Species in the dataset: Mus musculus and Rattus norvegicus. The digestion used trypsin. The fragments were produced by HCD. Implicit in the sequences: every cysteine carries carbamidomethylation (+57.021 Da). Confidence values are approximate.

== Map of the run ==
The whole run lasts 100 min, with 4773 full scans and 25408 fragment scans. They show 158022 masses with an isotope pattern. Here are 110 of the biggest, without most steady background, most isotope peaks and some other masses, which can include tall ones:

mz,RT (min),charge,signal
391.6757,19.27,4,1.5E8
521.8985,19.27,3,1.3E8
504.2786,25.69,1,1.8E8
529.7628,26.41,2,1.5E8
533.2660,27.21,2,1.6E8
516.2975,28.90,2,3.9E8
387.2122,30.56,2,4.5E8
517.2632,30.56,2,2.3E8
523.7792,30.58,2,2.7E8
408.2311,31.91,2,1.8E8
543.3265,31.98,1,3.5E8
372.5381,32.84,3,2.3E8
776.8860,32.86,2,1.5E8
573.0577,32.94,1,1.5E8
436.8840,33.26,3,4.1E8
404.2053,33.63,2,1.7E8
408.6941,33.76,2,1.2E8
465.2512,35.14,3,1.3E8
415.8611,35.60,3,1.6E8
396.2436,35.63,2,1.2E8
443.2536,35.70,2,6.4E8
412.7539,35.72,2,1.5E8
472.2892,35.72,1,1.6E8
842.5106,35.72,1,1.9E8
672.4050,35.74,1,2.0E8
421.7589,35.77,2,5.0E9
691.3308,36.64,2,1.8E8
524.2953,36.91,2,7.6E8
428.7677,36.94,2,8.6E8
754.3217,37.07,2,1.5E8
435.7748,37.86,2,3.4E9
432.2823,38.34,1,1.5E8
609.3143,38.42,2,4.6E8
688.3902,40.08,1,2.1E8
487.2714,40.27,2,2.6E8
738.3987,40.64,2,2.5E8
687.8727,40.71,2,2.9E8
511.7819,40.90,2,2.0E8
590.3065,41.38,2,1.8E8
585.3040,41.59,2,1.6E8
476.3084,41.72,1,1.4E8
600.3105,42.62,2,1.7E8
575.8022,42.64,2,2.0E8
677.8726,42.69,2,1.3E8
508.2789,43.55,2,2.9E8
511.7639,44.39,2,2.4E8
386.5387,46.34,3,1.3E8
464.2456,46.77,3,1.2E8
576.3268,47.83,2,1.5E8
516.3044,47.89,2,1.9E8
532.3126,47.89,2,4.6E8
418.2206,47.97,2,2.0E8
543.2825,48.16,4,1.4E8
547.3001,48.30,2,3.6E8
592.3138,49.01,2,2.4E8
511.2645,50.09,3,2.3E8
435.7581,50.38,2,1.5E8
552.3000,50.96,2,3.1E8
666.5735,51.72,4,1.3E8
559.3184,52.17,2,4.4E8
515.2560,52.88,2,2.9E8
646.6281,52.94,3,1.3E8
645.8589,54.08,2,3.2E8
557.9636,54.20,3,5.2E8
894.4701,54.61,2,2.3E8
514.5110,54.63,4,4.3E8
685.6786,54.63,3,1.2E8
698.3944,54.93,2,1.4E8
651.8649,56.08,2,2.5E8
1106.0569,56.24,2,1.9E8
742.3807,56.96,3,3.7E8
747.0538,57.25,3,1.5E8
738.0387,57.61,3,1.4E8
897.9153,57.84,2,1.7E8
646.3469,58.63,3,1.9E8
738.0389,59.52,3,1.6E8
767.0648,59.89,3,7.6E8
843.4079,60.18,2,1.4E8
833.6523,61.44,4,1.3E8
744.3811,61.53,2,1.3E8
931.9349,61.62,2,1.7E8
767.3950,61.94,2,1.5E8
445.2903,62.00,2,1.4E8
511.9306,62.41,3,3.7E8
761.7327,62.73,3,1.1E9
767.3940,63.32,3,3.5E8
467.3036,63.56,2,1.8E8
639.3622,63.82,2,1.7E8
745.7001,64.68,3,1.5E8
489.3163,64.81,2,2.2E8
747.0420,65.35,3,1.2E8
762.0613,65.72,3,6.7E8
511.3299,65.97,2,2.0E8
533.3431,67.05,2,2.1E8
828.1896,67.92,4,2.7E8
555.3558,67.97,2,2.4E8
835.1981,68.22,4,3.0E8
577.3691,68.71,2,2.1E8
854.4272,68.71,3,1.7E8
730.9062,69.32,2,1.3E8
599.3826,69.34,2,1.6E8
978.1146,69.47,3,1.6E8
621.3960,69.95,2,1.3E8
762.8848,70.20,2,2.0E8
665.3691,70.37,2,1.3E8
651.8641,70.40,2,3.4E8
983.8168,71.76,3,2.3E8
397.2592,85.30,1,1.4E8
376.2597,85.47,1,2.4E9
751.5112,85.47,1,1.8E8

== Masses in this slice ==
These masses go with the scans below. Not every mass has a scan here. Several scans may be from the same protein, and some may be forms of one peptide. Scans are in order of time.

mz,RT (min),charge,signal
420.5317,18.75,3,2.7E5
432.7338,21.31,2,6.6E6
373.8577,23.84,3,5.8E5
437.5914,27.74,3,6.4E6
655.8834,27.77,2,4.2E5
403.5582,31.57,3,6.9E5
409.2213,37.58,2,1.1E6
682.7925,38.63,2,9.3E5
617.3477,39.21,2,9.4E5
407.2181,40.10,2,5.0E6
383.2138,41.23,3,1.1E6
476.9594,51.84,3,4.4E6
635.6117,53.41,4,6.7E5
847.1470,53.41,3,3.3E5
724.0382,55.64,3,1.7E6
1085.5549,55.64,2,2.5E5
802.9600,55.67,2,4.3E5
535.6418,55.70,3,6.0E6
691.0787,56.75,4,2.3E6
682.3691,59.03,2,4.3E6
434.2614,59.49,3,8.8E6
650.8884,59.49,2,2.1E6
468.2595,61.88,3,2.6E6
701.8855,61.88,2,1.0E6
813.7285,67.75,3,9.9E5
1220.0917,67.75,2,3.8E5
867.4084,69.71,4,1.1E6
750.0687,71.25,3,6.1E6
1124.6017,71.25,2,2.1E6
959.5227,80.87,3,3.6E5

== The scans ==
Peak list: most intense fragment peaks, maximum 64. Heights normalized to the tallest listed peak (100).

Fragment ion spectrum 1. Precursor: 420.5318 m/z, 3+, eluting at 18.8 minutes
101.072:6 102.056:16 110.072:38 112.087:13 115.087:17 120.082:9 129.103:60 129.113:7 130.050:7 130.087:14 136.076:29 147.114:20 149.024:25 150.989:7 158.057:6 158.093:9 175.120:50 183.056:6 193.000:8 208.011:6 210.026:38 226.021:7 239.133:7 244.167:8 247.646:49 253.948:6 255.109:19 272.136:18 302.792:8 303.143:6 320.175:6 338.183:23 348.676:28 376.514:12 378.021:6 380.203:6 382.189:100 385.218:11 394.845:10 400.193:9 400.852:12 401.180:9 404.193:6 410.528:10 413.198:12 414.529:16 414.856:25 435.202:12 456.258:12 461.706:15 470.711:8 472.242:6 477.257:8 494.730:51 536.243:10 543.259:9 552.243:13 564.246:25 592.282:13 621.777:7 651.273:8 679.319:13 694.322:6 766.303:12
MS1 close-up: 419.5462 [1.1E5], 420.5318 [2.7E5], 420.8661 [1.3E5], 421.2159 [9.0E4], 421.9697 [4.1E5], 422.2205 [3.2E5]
Fragment ions: E immonium at 102.06, R-NH3 immonium at 112.09, R immonium at 129.11, Y immonium at 136.08, y1-NH3 at 158.09, y1 at 175.12, y3-NH3²⁺ at 239.13, y3²⁺ at 247.65, b2-NH3 at 255.11, b2 at 272.14, y2-H2O at 320.18, y2 at 338.18, y5²⁺ at 348.68, y8³⁺ at 382.19, y6-H2O²⁺ at 404.19, y6²⁺ at 413.20, parent-H2O³⁺ at 414.53, parent-NH3³⁺ at 414.86, b3 at 435.20, b7²⁺ at 461.71, y3-NH3 at 477.26, y7²⁺ at 494.73, b4 at 564.25, y4-NH3 at 592.28, b5 at 651.27, y5-NH3 at 679.32, b6 at 766.30
Peptide call: DRYESDRYR
Est. probability: 99%
Alternative assignments: none in contention
Source protein: Eukaryotic translation initiation factor 4B (Eif4b, Q5RKG9, Rattus norvegicus)

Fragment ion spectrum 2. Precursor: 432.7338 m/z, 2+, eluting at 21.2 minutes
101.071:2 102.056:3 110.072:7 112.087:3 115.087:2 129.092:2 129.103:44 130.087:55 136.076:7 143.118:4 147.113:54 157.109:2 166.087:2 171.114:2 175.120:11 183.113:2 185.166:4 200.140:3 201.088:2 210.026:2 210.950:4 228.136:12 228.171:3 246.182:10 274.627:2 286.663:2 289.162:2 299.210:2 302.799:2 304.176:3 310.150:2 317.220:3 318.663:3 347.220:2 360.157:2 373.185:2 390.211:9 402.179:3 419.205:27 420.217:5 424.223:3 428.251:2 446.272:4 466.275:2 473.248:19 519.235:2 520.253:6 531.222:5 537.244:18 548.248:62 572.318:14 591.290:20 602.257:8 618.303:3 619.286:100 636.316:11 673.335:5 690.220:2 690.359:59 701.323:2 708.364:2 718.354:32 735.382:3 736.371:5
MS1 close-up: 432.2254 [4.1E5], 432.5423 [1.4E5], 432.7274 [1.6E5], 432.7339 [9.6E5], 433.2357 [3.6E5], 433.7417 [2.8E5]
Fragment ions: E immonium at 102.06, R-NH3 immonium at 112.09, y1-H2O at 129.10, y1-NH3 at 130.09, int. AV-CO at 143.12, y1 at 147.11, int. AV at 171.11, int. EA at 201.09, y2-H2O at 228.17, y2 at 246.18, b4²⁺ at 274.63, y3-H2O at 299.21, b2 at 304.18, b5²⁺ at 310.15, y3 at 317.22, b3-NH3 at 402.18, b3 at 419.21, parent-NH3²⁺ at 424.22, y4-H2O at 428.25, a4 at 520.25, b4-NH3 at 531.22, b4 at 548.25, a5 at 591.29, b5-NH3 at 602.26, b5 at 619.29, a6 at 690.36, b6-NH3 at 701.32, y6 at 708.36, b6 at 718.35
Peptide call: RFDEAVK
Est. probability: 99%
Alternative assignments: none in contention
Source protein: ATP-dependent 6-phosphofructokinase, platelet type (Pfkp, P47860, Rattus norvegicus)

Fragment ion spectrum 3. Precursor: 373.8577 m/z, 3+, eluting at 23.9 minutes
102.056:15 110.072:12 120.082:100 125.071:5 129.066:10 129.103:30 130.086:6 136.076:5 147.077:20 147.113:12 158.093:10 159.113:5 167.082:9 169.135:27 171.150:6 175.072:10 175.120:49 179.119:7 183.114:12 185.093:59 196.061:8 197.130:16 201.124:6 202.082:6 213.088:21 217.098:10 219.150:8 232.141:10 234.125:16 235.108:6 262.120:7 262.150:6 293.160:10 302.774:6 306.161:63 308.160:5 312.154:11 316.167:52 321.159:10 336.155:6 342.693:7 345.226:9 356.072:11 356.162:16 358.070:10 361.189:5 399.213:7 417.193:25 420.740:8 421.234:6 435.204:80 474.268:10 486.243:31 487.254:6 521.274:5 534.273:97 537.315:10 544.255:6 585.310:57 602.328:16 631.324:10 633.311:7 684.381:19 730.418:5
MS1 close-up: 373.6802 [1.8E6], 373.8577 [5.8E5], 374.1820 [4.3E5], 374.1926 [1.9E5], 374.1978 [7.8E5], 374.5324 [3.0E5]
Fragment ions: H immonium at 110.07, F immonium at 120.08, a2 at 147.08, y1-NH3 at 158.09, b2 at 175.07, y1 at 175.12, y2 at 262.15, y5²⁺ at 293.16, y6²⁺ at 342.69, int. NFV at 361.19, y3 at 399.21, y4 at 486.24, y5 at 585.31, y6 at 684.38
Peptide call: SSNFVVSHSR
Est. probability: 99%
Alternative assignments: none in contention
Source protein: WD repeat domain 59 (Wdr59, A0A8I6G9F8, Rattus norvegicus)
Likely interfering peptide: FDQKQELGR (3+), giving y2 at 232.14, y3 at 345.23, y4 at 474.27, y5 at 602.33, y6 at 730.42

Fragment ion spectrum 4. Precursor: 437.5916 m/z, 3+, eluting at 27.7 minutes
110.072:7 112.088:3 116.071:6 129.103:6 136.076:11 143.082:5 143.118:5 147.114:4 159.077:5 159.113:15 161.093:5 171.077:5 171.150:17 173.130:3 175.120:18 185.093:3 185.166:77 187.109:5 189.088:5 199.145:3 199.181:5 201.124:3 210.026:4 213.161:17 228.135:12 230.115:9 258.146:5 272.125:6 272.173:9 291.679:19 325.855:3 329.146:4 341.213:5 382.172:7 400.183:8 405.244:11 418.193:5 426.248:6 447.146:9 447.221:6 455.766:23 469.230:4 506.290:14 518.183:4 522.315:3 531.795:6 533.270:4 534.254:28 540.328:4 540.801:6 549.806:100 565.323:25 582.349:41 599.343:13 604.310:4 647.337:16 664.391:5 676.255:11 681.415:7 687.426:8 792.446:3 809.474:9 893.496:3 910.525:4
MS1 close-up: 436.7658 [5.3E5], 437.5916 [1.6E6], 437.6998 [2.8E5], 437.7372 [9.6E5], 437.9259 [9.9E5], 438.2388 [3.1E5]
Fragment ions: R-NH3 immonium at 112.09, int. TG at 159.08, int. VS-CO at 159.11, int. ST-CO at 161.09, int. ST-H2O at 171.08, y1 at 175.12, a2 at 185.17, int. VS at 187.11, int. ST at 189.09, b2 at 213.16, int. GAV at 228.14, int. TGA at 230.12, y2 at 272.17, y5²⁺ at 291.68, y6²⁺ at 341.21, y8²⁺ at 405.24, y9²⁺ at 455.77, y10²⁺ at 506.29, y11-H2O²⁺ at 540.80, y11²⁺ at 549.81, y5-NH3 at 565.32, y5 at 582.35, y12²⁺ at 599.34, y6-NH3 at 664.39, y6 at 681.42, y8-NH3 at 792.45, y8 at 809.47, y9-NH3 at 893.50, y9 at 910.53
Peptide call: LVSTTGAVPGRPR
Est. probability: 99%
Alternative assignments: none in contention
Source protein: protein-tyrosine-phosphatase (Ptprd, A0A8I6AEM0, Rattus norvegicus)

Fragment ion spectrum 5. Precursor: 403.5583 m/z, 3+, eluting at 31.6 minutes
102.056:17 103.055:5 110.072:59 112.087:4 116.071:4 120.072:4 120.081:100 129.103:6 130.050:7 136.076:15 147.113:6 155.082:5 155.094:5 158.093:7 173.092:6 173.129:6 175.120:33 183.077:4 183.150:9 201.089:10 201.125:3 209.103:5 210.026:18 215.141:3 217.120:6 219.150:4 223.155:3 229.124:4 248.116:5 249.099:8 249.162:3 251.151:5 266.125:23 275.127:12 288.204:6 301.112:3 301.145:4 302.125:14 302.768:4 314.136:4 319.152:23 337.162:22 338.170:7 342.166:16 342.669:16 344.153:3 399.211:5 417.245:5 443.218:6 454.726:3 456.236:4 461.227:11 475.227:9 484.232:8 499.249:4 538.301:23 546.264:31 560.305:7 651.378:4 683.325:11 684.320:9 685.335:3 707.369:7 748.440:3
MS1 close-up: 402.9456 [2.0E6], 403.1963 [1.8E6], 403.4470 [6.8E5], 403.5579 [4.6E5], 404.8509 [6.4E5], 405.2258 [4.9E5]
Fragment ions: H immonium at 110.07, R-NH3 immonium at 112.09, Y immonium at 136.08, y1-NH3 at 158.09, y1 at 175.12, b2 at 275.13, b4-H2O at 443.22, b4 at 461.23, y4 at 538.30, y6 at 748.44
Peptide call: HHSVPISIYR
Est. probability: 99%
Alternative assignments: none in contention
Source protein: Neurexin-3-beta (Nrxn3, Q8C985, Mus musculus)

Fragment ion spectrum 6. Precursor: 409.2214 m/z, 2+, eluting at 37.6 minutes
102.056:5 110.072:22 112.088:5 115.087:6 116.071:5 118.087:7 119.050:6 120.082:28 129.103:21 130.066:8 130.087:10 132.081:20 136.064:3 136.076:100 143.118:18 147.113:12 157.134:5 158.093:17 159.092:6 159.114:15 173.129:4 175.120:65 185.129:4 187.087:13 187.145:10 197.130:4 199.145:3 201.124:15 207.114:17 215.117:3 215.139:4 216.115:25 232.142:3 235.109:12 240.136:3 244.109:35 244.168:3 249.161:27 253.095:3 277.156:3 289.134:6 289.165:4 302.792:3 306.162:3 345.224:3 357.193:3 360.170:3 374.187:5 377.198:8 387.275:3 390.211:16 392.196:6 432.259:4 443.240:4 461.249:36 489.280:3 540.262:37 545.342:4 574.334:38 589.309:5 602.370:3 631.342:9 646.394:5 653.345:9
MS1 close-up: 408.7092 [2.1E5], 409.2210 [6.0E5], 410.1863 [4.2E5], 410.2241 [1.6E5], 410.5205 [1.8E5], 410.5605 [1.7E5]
Fragment ions: R-NH3 immonium at 112.09, y1-NH3 at 158.09, W immonium at 159.09, y1 at 175.12, y2-NH3 at 215.12, a2 at 216.12, y2 at 232.14, b2 at 244.11, y3 at 289.17, b3 at 357.19, y4 at 390.21, y5-H2O at 443.24, y5 at 461.25, y6 at 574.33
Peptide call: GWLATGGR
Est. probability: 99%
Alternative assignments: none in contention
Source protein: GATOR2 complex protein WDR24 (Wdr24, A0A8I6AND7, Rattus norvegicus)

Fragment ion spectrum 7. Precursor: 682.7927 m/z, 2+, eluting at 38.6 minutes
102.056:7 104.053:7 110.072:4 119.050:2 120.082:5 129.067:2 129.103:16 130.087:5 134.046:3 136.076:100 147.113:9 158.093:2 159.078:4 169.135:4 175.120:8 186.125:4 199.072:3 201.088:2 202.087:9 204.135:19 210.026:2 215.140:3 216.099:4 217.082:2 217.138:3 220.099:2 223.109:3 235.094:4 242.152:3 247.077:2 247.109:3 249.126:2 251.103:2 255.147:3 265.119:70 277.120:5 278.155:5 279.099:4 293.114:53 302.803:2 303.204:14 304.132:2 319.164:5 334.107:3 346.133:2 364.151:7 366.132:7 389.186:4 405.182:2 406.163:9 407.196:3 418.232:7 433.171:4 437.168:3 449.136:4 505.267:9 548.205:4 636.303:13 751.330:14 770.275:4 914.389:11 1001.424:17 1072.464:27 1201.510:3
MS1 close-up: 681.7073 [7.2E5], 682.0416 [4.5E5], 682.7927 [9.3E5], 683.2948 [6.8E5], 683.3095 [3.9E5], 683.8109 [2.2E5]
Fragment ions: E immonium at 102.06, M immonium at 104.05, y1-H2O at 129.10, y1-NH3 at 130.09, Y immonium at 136.08, y1 at 147.11, int. AS at 159.08, y2-H2O at 186.13, int. EA at 201.09, y2 at 204.14, int. SY-CO at 223.11, int. DM at 247.08, int. SY at 251.10, a2 at 265.12, int. YD at 279.10, b2 at 293.11, y3 at 303.20, int. DMS at 334.11, b3 at 364.15, int. SYD at 366.13, y4 at 418.23, b4-H2O at 433.17, int. ASYD at 437.17, int. DMSD at 449.14, y5 at 505.27, y6 at 636.30, y7 at 751.33, y8 at 914.39, y9 at 1001.42, y10 at 1072.46, y11 at 1201.51
Peptide call: YEASYDMSDVGK
Est. probability: 99%
Alternative assignments: none in contention
Source protein: ATP-dependent 6-phosphofructokinase, platelet type (Pfkp, P47860, Rattus norvegicus)

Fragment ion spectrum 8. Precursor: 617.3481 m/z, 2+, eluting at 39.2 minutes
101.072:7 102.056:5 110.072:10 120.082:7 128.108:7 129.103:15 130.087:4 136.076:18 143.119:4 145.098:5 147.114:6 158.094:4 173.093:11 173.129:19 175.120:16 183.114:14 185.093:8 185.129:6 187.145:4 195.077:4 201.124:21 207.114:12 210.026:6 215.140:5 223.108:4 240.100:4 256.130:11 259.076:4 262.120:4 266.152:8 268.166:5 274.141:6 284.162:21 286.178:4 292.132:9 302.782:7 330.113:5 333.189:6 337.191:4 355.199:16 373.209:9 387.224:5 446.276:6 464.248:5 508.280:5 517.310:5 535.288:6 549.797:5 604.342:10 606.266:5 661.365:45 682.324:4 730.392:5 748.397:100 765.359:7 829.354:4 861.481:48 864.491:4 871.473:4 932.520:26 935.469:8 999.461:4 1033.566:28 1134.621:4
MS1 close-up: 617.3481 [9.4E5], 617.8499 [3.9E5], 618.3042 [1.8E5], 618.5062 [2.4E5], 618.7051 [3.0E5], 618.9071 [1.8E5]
Fragment ions: int. TA-CO at 145.10, y1-NH3 at 158.09, int. TA at 173.09, a2 at 173.13, y1 at 175.12, b2-H2O at 183.11, int. AL at 185.13, int. LT-CO at 187.15, b2 at 201.12, int. LT at 215.14, int. TTA-H2O at 256.13, int. TAL-H2O at 268.17, int. TTA at 274.14, b3-H2O at 284.16, int. TAL at 286.18, y3 at 333.19, b4-H2O at 355.20, b4 at 373.21, int. TTAL at 387.22, y4 at 446.28, y11-H2O²⁺ at 508.28, y5 at 517.31, y6 at 604.34, y7 at 661.37, y8-H2O at 730.39, y8 at 748.40, y9 at 861.48, y10 at 932.52, y11 at 1033.57, y12 at 1134.62
Peptide call: VTTALSGSALTGR
Est. probability: 99%
Alternative assignments: none in contention
Source protein: GATOR2 complex protein WDR24 (Wdr24, A0A8I6AND7, Rattus norvegicus)

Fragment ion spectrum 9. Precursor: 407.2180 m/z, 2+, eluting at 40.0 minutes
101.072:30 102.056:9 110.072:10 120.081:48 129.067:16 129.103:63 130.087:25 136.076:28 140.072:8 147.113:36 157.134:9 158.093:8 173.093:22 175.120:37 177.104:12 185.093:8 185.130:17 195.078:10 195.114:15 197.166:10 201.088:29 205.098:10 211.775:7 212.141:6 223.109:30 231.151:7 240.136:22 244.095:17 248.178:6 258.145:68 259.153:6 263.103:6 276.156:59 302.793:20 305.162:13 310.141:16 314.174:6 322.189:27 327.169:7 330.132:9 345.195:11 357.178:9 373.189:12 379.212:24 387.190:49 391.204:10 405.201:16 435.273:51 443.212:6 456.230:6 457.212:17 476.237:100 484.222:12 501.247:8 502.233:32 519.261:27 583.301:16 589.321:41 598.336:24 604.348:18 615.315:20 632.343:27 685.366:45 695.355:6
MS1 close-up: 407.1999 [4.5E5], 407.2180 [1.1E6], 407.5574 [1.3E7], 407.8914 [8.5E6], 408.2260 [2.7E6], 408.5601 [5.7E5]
Fragment ions: a2 at 101.07, F immonium at 120.08, b2 at 129.07, Y immonium at 136.08, y1-NH3 at 158.09, y1 at 175.12, y2-NH3 at 305.16, y2 at 322.19, y3 at 435.27, y4 at 598.34, y5 at 685.37
Peptide call: GASYIFR
Est. probability: 95%
Alternative assignments: GASYLFR (5%)
Source protein: protein-tyrosine-phosphatase (Ptprd, A0A8I6AEM0, Rattus norvegicus)

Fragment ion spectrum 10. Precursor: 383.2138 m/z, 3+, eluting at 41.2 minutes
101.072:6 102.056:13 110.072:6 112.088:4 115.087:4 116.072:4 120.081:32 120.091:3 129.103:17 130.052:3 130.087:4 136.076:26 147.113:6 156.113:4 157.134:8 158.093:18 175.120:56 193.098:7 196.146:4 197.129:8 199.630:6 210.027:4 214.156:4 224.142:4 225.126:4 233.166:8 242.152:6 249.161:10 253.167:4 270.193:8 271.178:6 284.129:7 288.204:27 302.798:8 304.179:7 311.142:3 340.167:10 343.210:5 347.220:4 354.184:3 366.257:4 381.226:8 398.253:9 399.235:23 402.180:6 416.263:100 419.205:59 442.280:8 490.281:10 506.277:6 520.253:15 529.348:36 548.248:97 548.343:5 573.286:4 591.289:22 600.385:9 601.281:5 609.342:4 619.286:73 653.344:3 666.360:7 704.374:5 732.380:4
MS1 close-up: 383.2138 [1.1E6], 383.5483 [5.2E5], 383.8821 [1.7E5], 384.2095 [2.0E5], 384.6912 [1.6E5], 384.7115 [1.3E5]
Fragment ions: Q immonium at 101.07, E immonium at 102.06, R-NH3 immonium at 112.09, F immonium at 120.08, y1-NH3 at 158.09, y1 at 175.12, int. IQ-CO at 214.16, int. IQ at 242.15, y2-H2O at 270.19, y2-NH3 at 271.18, y2 at 288.20, b2 at 304.18, y3-H2O at 398.25, y3-NH3 at 399.24, b3-NH3 at 402.18, y3 at 416.26, b3 at 419.21, a4 at 520.25, y4 at 529.35, b4 at 548.25, a5 at 591.29, y5 at 600.39, b5-H2O at 601.28, b5 at 619.29
Peptide call: RFDEAIQLR
Est. probability: 99%
Alternative assignments: none in contention
Source protein: ATP-dependent 6-phosphofructokinase, liver type (Pfkl, P30835, Rattus norvegicus)

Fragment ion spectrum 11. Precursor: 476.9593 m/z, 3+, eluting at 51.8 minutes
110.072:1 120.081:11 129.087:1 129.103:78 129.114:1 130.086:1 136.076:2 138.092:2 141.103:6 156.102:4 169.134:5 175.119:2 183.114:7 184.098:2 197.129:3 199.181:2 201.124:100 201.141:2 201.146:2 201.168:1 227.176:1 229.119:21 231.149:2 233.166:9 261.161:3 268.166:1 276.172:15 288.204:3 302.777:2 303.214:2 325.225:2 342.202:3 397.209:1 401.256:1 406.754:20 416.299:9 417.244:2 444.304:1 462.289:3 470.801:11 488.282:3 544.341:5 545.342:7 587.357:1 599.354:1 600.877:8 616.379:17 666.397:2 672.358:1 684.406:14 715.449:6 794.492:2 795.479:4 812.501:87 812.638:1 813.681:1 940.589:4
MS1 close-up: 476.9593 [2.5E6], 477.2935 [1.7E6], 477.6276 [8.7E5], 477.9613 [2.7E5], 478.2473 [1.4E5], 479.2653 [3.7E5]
Fragment ions: F immonium at 120.08, y1-H2O at 129.10, R immonium at 129.11, y1-NH3 at 130.09, int. PV-CO at 169.13, int. PV at 197.13, int. LL-CO at 199.18, a2 at 201.12, int. LL at 227.18, b2 at 229.12, int. LF-CO at 233.17, int. LF at 261.16, int. PVA at 268.17, int. FK at 276.17, y2 at 303.21, int. KPV at 325.23, b3 at 342.20, int. PVAE at 397.21, y7²⁺ at 406.75, y3 at 416.30, y8-NH3²⁺ at 462.29, y8²⁺ at 470.80, y9²⁺ at 544.34, y4 at 545.34, b5-H2O at 599.35, y10²⁺ at 600.88, y5 at 616.38, int. PVAELR at 666.40, y6 at 715.45, y7-H2O at 794.49, b7-H2O at 795.48, y7 at 812.50, y8 at 940.59
Peptide call: DLLFKPVAELRK
Est. probability: 99%
Alternative assignments: none in contention
Source protein: ATP-dependent 6-phosphofructokinase, platelet type (Pfkp, P47860, Rattus norvegicus)

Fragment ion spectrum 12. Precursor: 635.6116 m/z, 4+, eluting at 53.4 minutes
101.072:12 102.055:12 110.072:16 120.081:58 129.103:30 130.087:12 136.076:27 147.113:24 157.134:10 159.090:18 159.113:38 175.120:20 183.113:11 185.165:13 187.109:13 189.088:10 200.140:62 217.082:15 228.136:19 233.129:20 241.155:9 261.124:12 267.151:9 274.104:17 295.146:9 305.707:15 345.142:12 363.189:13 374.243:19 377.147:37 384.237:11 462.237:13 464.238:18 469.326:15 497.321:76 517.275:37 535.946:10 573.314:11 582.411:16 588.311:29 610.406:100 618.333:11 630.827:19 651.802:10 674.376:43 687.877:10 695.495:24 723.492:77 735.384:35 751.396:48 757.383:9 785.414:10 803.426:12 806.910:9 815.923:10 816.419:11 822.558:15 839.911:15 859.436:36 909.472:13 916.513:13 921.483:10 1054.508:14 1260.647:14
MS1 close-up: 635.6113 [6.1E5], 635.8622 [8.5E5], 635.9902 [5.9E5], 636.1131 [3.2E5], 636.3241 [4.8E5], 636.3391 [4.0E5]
Fragment ions: Q immonium at 101.07, E immonium at 102.06, y1-H2O at 129.10, y1-NH3 at 130.09, y1 at 147.11, int. VS-CO at 159.11, int. VS at 187.11, int. TS at 189.09, int. LN-CO at 200.14, int. SE at 217.08, int. LN at 228.14, int. SEG at 274.10, b5²⁺ at 305.71, int. DTQ at 345.14, y3 at 363.19, b3 at 384.24, y4 at 464.24, a4 at 469.33, b4 at 497.32, y10²⁺ at 573.31, a5 at 582.41, b5 at 610.41, y11²⁺ at 630.83, y6 at 674.38, a6 at 695.50, b6 at 723.49, y14²⁺ at 751.40, y15-H2O²⁺ at 806.91, y15²⁺ at 815.92, y15²⁺ M+1 at 816.42, b7 at 822.56, y16²⁺ at 859.44, y8 at 916.51, y11 at 1260.65
Peptide call: RLNIIIVSEGAIDTQNKPITSEK
Est. probability: 99%
Alternative assignments: none in contention
Source protein: ATP-dependent 6-phosphofructokinase, platelet type (Pfkp, P47860, Rattus norvegicus)

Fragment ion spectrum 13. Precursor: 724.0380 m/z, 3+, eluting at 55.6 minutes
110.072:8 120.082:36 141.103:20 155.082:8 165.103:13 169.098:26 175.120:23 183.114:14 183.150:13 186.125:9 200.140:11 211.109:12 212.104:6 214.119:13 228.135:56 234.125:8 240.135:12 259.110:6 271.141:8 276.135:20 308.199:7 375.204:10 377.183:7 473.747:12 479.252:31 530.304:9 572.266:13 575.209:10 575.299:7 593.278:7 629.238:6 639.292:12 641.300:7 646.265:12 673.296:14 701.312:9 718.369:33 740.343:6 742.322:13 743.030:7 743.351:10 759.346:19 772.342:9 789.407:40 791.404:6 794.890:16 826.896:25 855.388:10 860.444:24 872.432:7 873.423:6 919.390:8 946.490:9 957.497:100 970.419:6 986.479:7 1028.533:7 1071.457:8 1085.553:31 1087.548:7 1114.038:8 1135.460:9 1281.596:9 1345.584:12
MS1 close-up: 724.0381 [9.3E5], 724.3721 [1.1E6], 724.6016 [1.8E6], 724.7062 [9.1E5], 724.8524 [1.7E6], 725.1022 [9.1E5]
Fragment ions: y1 at 175.12, int. APA at 240.14, int. NVG at 271.14, y10²⁺ at 479.25, y5 at 530.30, b6-NH3 at 629.24, b6 at 646.27, y7 at 718.37, b7-NH3 at 742.32, b7 at 759.35, y8 at 789.41, y9 at 860.44, b8 at 872.43, y10 at 957.50, b9 at 986.48, y11 at 1028.53, b10 at 1085.55
Peptide call: SNCNVAIINVGAPAAGMNAAVR
Est. probability: 99%
Alternative assignments: none in contention
Source protein: ATP-dependent 6-phosphofructokinase, platelet type (Pfkp, P47860, Rattus norvegicus)
Likely interfering peptide: INFQTPGM(+15.99)LSHPPIPITDM(+15.99)AEHMER (4+), giving b2 at 228.14, b3 at 375.20, y4 at 572.27, y6 at 772.34, y9 at 1135.46, y11 at 1345.58

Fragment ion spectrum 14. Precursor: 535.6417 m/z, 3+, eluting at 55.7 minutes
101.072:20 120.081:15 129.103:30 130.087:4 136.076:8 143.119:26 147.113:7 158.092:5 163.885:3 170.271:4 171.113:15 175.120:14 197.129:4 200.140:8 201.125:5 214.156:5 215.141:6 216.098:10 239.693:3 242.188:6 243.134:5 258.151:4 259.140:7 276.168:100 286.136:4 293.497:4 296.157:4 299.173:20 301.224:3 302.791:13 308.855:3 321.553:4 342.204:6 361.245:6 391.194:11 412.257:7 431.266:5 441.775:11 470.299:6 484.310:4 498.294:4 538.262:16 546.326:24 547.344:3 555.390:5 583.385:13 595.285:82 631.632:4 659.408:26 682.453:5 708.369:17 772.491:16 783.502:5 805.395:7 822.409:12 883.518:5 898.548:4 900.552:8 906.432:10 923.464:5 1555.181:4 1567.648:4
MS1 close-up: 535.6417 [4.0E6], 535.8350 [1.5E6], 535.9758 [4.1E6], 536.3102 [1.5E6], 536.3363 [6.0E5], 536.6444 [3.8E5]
Fragment ions: F immonium at 120.08, int. LG-CO at 143.12, y1-NH3 at 158.09, int. LG at 171.11, y1 at 175.12, int. VT at 201.13, int. EL-CO at 215.14, int. TN at 216.10, b2 at 242.19, int. EL at 243.13, y2-NH3 at 259.14, y2 at 276.17, int. ELV at 342.20, y3 at 391.19, int. KELV at 470.30, b4 at 484.31, y4 at 538.26, a5 at 555.39, b5 at 583.39, y5 at 595.29, b6 at 682.45, y6 at 708.37, b7 at 783.50, y7-NH3 at 805.40, y7 at 822.41, y8-NH3 at 906.43, y8 at 923.46
Peptide call: IKELVVTNLGFDTR
Est. probability: 99%
Alternative assignments: none in contention
Source protein: ATP-dependent 6-phosphofructokinase, platelet type (Pfkp, P47860, Rattus norvegicus)

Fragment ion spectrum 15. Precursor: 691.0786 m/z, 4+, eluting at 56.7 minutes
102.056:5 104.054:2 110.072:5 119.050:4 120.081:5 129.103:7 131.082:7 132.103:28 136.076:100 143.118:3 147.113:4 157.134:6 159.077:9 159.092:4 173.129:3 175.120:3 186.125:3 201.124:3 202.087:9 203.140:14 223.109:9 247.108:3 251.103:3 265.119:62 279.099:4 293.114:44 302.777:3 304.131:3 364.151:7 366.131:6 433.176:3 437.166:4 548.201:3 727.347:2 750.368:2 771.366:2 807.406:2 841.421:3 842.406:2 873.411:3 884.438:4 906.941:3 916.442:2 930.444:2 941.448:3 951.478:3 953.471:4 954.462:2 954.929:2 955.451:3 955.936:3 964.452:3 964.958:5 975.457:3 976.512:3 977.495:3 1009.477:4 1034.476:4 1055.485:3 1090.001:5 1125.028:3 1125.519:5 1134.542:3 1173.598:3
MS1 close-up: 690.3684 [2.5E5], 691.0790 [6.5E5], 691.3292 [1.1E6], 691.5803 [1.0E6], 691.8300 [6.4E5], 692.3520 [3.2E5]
Fragment ions: E immonium at 102.06, M immonium at 104.05, H immonium at 110.07, int. AS-CO at 131.08, y1 at 132.10, Y immonium at 136.08, int. AS at 159.08, int. LS-CO at 173.13, int. GK at 186.13, int. LS at 201.12, y2 at 203.14, int. SY-CO at 223.11, int. SY at 251.10, a2 at 265.12, int. YD at 279.10, b2 at 293.11, b3 at 364.15, int. SYD at 366.13, b4-H2O at 433.18, int. ASYD at 437.17, y11 at 1173.60
Peptide call: YEASYDMSDVGKLEPVHNHGELSAI
Est. probability: 90%
Alternative assignments: none in contention
Source protein: ATP-dependent 6-phosphofructokinase, platelet type (Pfkp, P47860, Rattus norvegicus)

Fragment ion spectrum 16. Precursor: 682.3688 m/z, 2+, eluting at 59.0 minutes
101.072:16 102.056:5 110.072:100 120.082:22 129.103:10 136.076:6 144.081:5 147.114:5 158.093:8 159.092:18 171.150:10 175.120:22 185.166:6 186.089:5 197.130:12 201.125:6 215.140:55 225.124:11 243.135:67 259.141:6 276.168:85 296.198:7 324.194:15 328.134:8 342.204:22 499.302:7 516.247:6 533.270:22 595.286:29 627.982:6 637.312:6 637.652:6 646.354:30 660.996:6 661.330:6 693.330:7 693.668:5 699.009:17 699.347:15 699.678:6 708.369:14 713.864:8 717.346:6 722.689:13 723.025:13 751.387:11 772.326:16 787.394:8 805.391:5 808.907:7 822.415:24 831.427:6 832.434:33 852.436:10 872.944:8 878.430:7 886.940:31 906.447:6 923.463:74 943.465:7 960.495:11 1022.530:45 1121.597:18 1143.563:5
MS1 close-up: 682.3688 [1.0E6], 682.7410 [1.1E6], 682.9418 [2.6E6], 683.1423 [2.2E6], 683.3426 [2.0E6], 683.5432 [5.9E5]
Relative to scan 14, the neutral mass is about 241.18 Da lighter. The peaks in common include that scan's y1, y2, y5, y6, y7 and y8. Shifted by that mass: scan 14's b4 to 243.14 (b2 here), b5 to 342.20 (b3 here).
Fragment ions: a1 at 102.06, F immonium at 120.08, y1-NH3 at 158.09, y1 at 175.12, int. VT at 201.13, a2 at 215.14, b2-H2O at 225.12, b2 at 243.14, y2-NH3 at 259.14, y2 at 276.17, b3-H2O at 324.19, b3 at 342.20, y5 at 595.29, y6 at 708.37, y7-NH3 at 805.39, y7 at 822.42, y8 at 923.46, y9 at 1022.53, y10 at 1121.60
Peptide call: ELVVTNLGFDTR
Est. probability: 99%
Alternative assignments: none in contention
Source protein: ATP-dependent 6-phosphofructokinase, platelet type (Pfkp, P47860, Rattus norvegicus)

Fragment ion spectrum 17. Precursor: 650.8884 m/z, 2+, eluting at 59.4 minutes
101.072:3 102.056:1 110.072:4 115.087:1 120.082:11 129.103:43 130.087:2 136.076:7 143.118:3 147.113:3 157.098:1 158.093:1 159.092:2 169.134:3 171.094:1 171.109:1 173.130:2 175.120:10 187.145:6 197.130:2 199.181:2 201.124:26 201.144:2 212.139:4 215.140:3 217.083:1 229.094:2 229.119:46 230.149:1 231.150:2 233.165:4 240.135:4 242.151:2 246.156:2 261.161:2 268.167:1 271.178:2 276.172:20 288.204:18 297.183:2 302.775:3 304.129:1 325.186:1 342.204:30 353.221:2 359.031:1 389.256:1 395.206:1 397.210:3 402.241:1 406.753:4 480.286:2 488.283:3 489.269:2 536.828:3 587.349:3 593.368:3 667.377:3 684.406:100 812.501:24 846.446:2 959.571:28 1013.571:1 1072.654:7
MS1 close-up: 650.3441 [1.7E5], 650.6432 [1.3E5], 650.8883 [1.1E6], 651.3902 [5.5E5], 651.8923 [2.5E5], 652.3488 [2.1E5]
Compared with scan 11, the neutral mass is about 128.09 Da lighter. Shared peaks include that scan's b2 and b3. Shifted by that mass: scan 11's y2 to 175.12 (y1 here), y3 to 288.20 (y2 here), y5 to 488.28 (y4 here), y6 to 587.35 (y5 here), y7 to 684.41 (y6 here).
Fragment ions: E immonium at 102.06, F immonium at 120.08, y1-NH3 at 158.09, int. PV-CO at 169.13, y1 at 175.12, int. PV at 197.13, a2 at 201.12, b2 at 229.12, int. LF-CO at 233.17, int. LF at 261.16, int. PVA at 268.17, y2-NH3 at 271.18, int. FK at 276.17, y2 at 288.20, b3 at 342.20, int. LFK at 389.26, int. PVAE at 397.21, y7²⁺ at 406.75, y8²⁺ at 480.29, y4 at 488.28, b4 at 489.27, y9²⁺ at 536.83, y5 at 587.35, y10²⁺ at 593.37, y6-NH3 at 667.38, y6 at 684.41, y7 at 812.50, y8 at 959.57, b9 at 1013.57, y9 at 1072.65
Peptide call: DLLFKPVAELR
Est. probability: 99%
Alternative assignments: none in contention
Source protein: ATP-dependent 6-phosphofructokinase, platelet type (Pfkp, P47860, Rattus norvegicus)

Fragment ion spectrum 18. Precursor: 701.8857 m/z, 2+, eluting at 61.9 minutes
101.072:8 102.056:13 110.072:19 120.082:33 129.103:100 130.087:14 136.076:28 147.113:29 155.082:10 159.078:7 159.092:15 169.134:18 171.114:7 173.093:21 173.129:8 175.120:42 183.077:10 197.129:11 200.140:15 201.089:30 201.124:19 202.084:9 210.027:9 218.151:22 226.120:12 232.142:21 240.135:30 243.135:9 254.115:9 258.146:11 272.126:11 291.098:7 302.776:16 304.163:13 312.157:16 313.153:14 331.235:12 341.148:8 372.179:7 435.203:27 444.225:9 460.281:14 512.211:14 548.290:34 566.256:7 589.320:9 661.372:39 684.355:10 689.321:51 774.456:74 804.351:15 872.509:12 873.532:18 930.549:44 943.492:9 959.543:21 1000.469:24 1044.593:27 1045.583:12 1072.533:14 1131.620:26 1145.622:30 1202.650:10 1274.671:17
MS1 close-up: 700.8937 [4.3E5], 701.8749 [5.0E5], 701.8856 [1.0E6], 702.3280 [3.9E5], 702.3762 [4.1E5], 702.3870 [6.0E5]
Fragment ions: E immonium at 102.06, y1-H2O at 129.10, y1-NH3 at 130.09, y1 at 147.11, W immonium at 159.09, y2-H2O at 200.14, y2-NH3 at 201.12, y2 at 218.15, b2-H2O at 240.14, b2 at 258.15, y3 at 331.24, int. LEE at 372.18, b3 at 444.23, y4 at 460.28, y5 at 589.32, y8 at 872.51, b8 at 943.49, y9 at 959.54, b9 at 1072.53, y10 at 1145.62, y11 at 1274.67
Peptide call: KEWSGLLEELAK
Est. probability: 99%
Alternative assignments: none in contention
Source protein: ATP-dependent 6-phosphofructokinase, platelet type (Pfkp, P47860, Rattus norvegicus)

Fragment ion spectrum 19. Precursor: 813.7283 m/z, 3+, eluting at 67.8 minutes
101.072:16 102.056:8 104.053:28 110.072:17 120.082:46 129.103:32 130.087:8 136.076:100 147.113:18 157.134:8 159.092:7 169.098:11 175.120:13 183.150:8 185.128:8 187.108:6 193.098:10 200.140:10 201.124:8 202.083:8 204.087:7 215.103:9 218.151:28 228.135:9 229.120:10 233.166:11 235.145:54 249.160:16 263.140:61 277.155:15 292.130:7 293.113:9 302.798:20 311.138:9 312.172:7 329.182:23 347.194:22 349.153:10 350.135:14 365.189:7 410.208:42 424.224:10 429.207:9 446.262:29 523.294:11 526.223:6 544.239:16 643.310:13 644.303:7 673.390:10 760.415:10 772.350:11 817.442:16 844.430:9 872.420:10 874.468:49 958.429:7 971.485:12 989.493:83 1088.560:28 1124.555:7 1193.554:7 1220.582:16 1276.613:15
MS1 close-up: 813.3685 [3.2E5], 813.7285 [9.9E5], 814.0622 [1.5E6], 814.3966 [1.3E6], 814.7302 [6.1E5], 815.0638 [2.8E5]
Fragment ions: Q immonium at 101.07, E immonium at 102.06, M immonium at 104.05, F immonium at 120.08, y1-H2O at 129.10, y1-NH3 at 130.09, Y immonium at 136.08, y1 at 147.11, int. VD-CO at 187.11, y2-H2O at 200.14, y2-NH3 at 201.12, int. SN at 202.08, int. VD at 215.10, y2 at 218.15, int. NI at 228.14, int. VE at 229.12, a2 at 235.15, int. IY-CO at 249.16, b2 at 263.14, int. IY at 277.16, int. YQ at 292.13, int. YE at 293.11, int. YF at 311.14, y3-H2O at 329.18, y3 at 347.19, int. GYQ at 349.15, int. YEG at 350.14, b3 at 410.21, int. YFI at 424.22, y4 at 446.26, b4 at 523.29, y6 at 673.39, y7 at 760.42, y8 at 817.44, a7 at 844.43, b7 at 872.42, y9 at 874.47, y10-H2O at 971.49, y10 at 989.49, y11 at 1088.56, y13 at 1276.61
Peptide call: VYFIYEGYQGMVDGGSNIVEAK
Est. probability: 99%
Alternative assignments: none in contention
Source protein: ATP-dependent 6-phosphofructokinase, platelet type (Pfkp, P47860, Rattus norvegicus)

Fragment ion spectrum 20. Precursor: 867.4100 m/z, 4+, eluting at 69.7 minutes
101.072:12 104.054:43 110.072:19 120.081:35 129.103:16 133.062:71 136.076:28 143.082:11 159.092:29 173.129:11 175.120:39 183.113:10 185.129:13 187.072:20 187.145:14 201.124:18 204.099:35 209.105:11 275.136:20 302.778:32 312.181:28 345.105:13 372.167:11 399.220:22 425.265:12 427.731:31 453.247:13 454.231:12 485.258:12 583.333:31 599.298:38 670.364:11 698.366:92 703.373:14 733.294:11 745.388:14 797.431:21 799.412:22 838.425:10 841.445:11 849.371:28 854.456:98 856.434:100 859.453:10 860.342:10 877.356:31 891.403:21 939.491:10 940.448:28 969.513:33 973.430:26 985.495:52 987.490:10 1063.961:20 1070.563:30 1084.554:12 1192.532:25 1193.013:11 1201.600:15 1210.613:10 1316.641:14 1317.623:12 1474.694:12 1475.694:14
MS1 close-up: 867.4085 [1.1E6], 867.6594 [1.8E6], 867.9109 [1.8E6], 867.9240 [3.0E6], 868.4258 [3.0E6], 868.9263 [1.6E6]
Fragment ions: M immonium at 104.05, H immonium at 110.07, F immonium at 120.08, Y immonium at 136.08, int. SI-CO at 173.13, y1 at 175.12, int. SI-H2O at 183.11, int. AL at 185.13, int. SI at 201.12, b2 at 209.11, y2 at 312.18, int. DND at 345.11, b3 at 372.17, b7²⁺ at 399.22, y3 at 425.27, b8²⁺ at 427.73, b4 at 485.26, y5 at 583.33, b5 at 599.30, b6 at 698.37, b7 at 797.43, y7 at 799.41, y8-H2O at 838.43, b8 at 854.46, y8 at 856.43, y16²⁺ at 891.40, y9 at 969.51, b9 at 985.50, y10 at 1070.56, b10 at 1084.55, y11 at 1201.60, b12-H2O at 1210.61, y12 at 1316.64, y14 at 1474.69, y14 M+1 at 1475.69
Peptide call: HAYLNVVGMVGSIDNDFCGTDMTIGTDSALHR
Est. probability: 90%
Alternative assignments: none in contention
Source protein: ATP-dependent 6-phosphofructokinase, platelet type (Pfkp, P47860, Rattus norvegicus)

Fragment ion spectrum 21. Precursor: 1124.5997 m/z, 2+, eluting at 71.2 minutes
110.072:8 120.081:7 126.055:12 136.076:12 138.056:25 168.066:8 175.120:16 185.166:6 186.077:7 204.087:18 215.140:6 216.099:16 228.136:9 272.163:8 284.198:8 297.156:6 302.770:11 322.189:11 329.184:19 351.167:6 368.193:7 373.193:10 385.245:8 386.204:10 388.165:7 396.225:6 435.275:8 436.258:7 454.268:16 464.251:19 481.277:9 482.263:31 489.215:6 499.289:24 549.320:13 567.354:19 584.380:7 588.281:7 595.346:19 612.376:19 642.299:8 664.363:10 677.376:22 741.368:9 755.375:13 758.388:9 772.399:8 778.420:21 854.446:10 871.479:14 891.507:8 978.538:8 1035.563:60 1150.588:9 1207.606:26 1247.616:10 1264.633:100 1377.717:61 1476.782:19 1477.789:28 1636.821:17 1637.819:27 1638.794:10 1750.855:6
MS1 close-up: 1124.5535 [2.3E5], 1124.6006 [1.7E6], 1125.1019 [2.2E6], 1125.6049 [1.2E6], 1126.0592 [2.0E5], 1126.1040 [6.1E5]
Fragment ions: F immonium at 120.08, y1 at 175.12, int. IT at 215.14, int. TN at 216.10, int. NL at 228.14, int. GIT at 272.16, b3 at 284.20, y2 at 322.19, int. ITN at 329.18, int. LCV at 373.19, b4 at 385.25, int. GITN at 386.20, int. NLC at 388.17, y3 at 435.28, b5-H2O at 481.28, b5-NH3 at 482.26, int. TNLC at 489.22, b5 at 499.29, y4 at 549.32, a6 at 584.38, b6-NH3 at 595.35, b6 at 612.38, y6 at 677.38, b7-NH3 at 755.38, b7 at 772.40, y7 at 778.42, b8-NH3 at 854.45, b8 at 871.48, y8 at 891.51, y9 at 978.54, y10 at 1035.56, y11 at 1150.59, y12 at 1207.61, y13-NH3 at 1247.62, y13 at 1264.63, y14 at 1377.72, y15 at 1476.78, y15 M+1 at 1477.79, y16 at 1636.82, y16 M+1 at 1637.82
Peptide call: LGITNLCVIGGDGSLTGANLFR
Est. probability: 99%
Alternative assignments: none in contention
Source protein: ATP-dependent 6-phosphofructokinase, platelet type (Pfkp, P47860, Rattus norvegicus)

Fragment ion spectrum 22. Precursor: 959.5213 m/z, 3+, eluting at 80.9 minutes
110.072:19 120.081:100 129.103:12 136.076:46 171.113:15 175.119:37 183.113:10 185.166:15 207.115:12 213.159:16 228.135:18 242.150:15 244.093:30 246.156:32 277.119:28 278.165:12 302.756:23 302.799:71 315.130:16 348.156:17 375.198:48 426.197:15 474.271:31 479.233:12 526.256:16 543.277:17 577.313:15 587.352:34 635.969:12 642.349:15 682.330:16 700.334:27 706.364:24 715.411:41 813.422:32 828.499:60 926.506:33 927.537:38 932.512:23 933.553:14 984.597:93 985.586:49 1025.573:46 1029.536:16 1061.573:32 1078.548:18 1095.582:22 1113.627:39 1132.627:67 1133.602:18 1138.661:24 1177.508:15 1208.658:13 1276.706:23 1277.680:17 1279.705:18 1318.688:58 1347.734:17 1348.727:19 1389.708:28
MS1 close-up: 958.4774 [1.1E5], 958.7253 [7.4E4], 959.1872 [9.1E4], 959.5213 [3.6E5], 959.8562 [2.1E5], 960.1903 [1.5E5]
Fragment ions: H immonium at 110.07, F immonium at 120.08, Y immonium at 136.08, int. IG at 171.11, y1 at 175.12, int. LV-CO at 185.17, int. LV at 213.16, int. NI at 228.14, int. LQ at 242.15, y2 at 246.16, int. FE at 277.12, int. FEA at 348.16, y3 at 375.20, y4 at 474.27, y5 at 587.35, b6-H2O at 682.33, b6 at 700.33, y6 at 715.41, b7 at 813.42, y7 at 828.50, b8 at 926.51, y9 at 984.60, b9 at 1025.57, y10 at 1113.63, b10 at 1138.66, y11 at 1276.71, y12 at 1347.73, y12 M+1 at 1348.73
Peptide call: TYNIHALLVIGGFEAYEGVLQLVEAR selected as M+1
Est. probability: 99%
Alternative assignments: none in contention
Source protein: ATP-dependent 6-phosphofructokinase, liver type (Pfkl, P30835, Rattus norvegicus)

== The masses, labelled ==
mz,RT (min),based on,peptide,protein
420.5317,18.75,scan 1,DRYESDRYR,Eif4b
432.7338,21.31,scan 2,RFDEAVK,Pfkp
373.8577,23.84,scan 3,SSNFVVSHSR,Wdr59
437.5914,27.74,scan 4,LVSTTGAVPGRPR,Ptprd
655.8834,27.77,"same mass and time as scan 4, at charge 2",LVSTTGAVPGRPR,Ptprd
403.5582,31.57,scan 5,HHSVPISIYR,Nrxn3
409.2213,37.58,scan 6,GWLATGGR,Wdr24
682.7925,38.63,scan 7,YEASYDMSDVGK,Pfkp
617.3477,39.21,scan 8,VTTALSGSALTGR,Wdr24
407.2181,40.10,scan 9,GASYIFR,Ptprd
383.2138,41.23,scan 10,RFDEAIQLR,Pfkl
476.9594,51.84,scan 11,DLLFKPVAELRK,Pfkp
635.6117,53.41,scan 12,RLNIIIVSEGAIDTQNKPITSEK,Pfkp
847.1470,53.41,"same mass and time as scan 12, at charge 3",RLNIIIVSEGAIDTQNKPITSEK,Pfkp
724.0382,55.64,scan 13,SNCNVAIINVGAPAAGMNAAVR,Pfkp
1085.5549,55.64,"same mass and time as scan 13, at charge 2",SNCNVAIINVGAPAAGMNAAVR,Pfkp
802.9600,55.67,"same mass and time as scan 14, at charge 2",IKELVVTNLGFDTR,Pfkp
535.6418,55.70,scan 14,IKELVVTNLGFDTR,Pfkp
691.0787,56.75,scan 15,YEASYDMSDVGKLEPVHNHGELSAI,Pfkp
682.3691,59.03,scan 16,ELVVTNLGFDTR,Pfkp
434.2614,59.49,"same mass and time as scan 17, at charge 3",DLLFKPVAELR,Pfkp
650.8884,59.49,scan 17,DLLFKPVAELR,Pfkp
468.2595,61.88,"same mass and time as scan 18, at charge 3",KEWSGLLEELAK,Pfkp
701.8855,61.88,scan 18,KEWSGLLEELAK,Pfkp
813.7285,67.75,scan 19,VYFIYEGYQGMVDGGSNIVEAK,Pfkp
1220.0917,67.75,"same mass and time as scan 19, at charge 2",VYFIYEGYQGMVDGGSNIVEAK,Pfkp
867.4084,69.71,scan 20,HAYLNVVGMVGSIDNDFCGTDMTIGTDSALHR,Pfkp
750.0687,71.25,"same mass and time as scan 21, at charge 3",LGITNLCVIGGDGSLTGANLFR,Pfkp
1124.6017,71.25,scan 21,LGITNLCVIGGDGSLTGANLFR,Pfkp
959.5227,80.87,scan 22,TYNIHALLVIGGFEAYEGVLQLVEAR selected as M+1,Pfkl

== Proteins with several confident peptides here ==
- Scans 2, 7, 11, 12, 13, 14, 15, 16, 17, 18, 19, 20 and 21: 13 peptides of ATP-dependent 6-phosphofructokinase, platelet type (Pfkp, P47860, Rattus norvegicus). These scans cover residues 57-78, 117-150, 162-193, 265-301, 375-381, 409-430, 726-737 and 764-788 of its 788 residues.
- Scans 4 and 9: 2 peptides of protein-tyrosine-phosphatase (Ptprd, A0A8I6AEM0, Rattus norvegicus). These scans cover residues 823-835 and 895-901 of its 1923 residues.
- Scans 6 and 8: 2 peptides of GATOR2 complex protein WDR24 (Wdr24, A0A8I6AND7, Rattus norvegicus). These scans cover residues 7-19 and 221-228 of its 815 residues.
- Scans 10 and 22: 2 peptides of ATP-dependent 6-phosphofructokinase, liver type (Pfkl, P30835, Rattus norvegicus). These scans cover residues 366-374 and 486-511 of its 780 residues.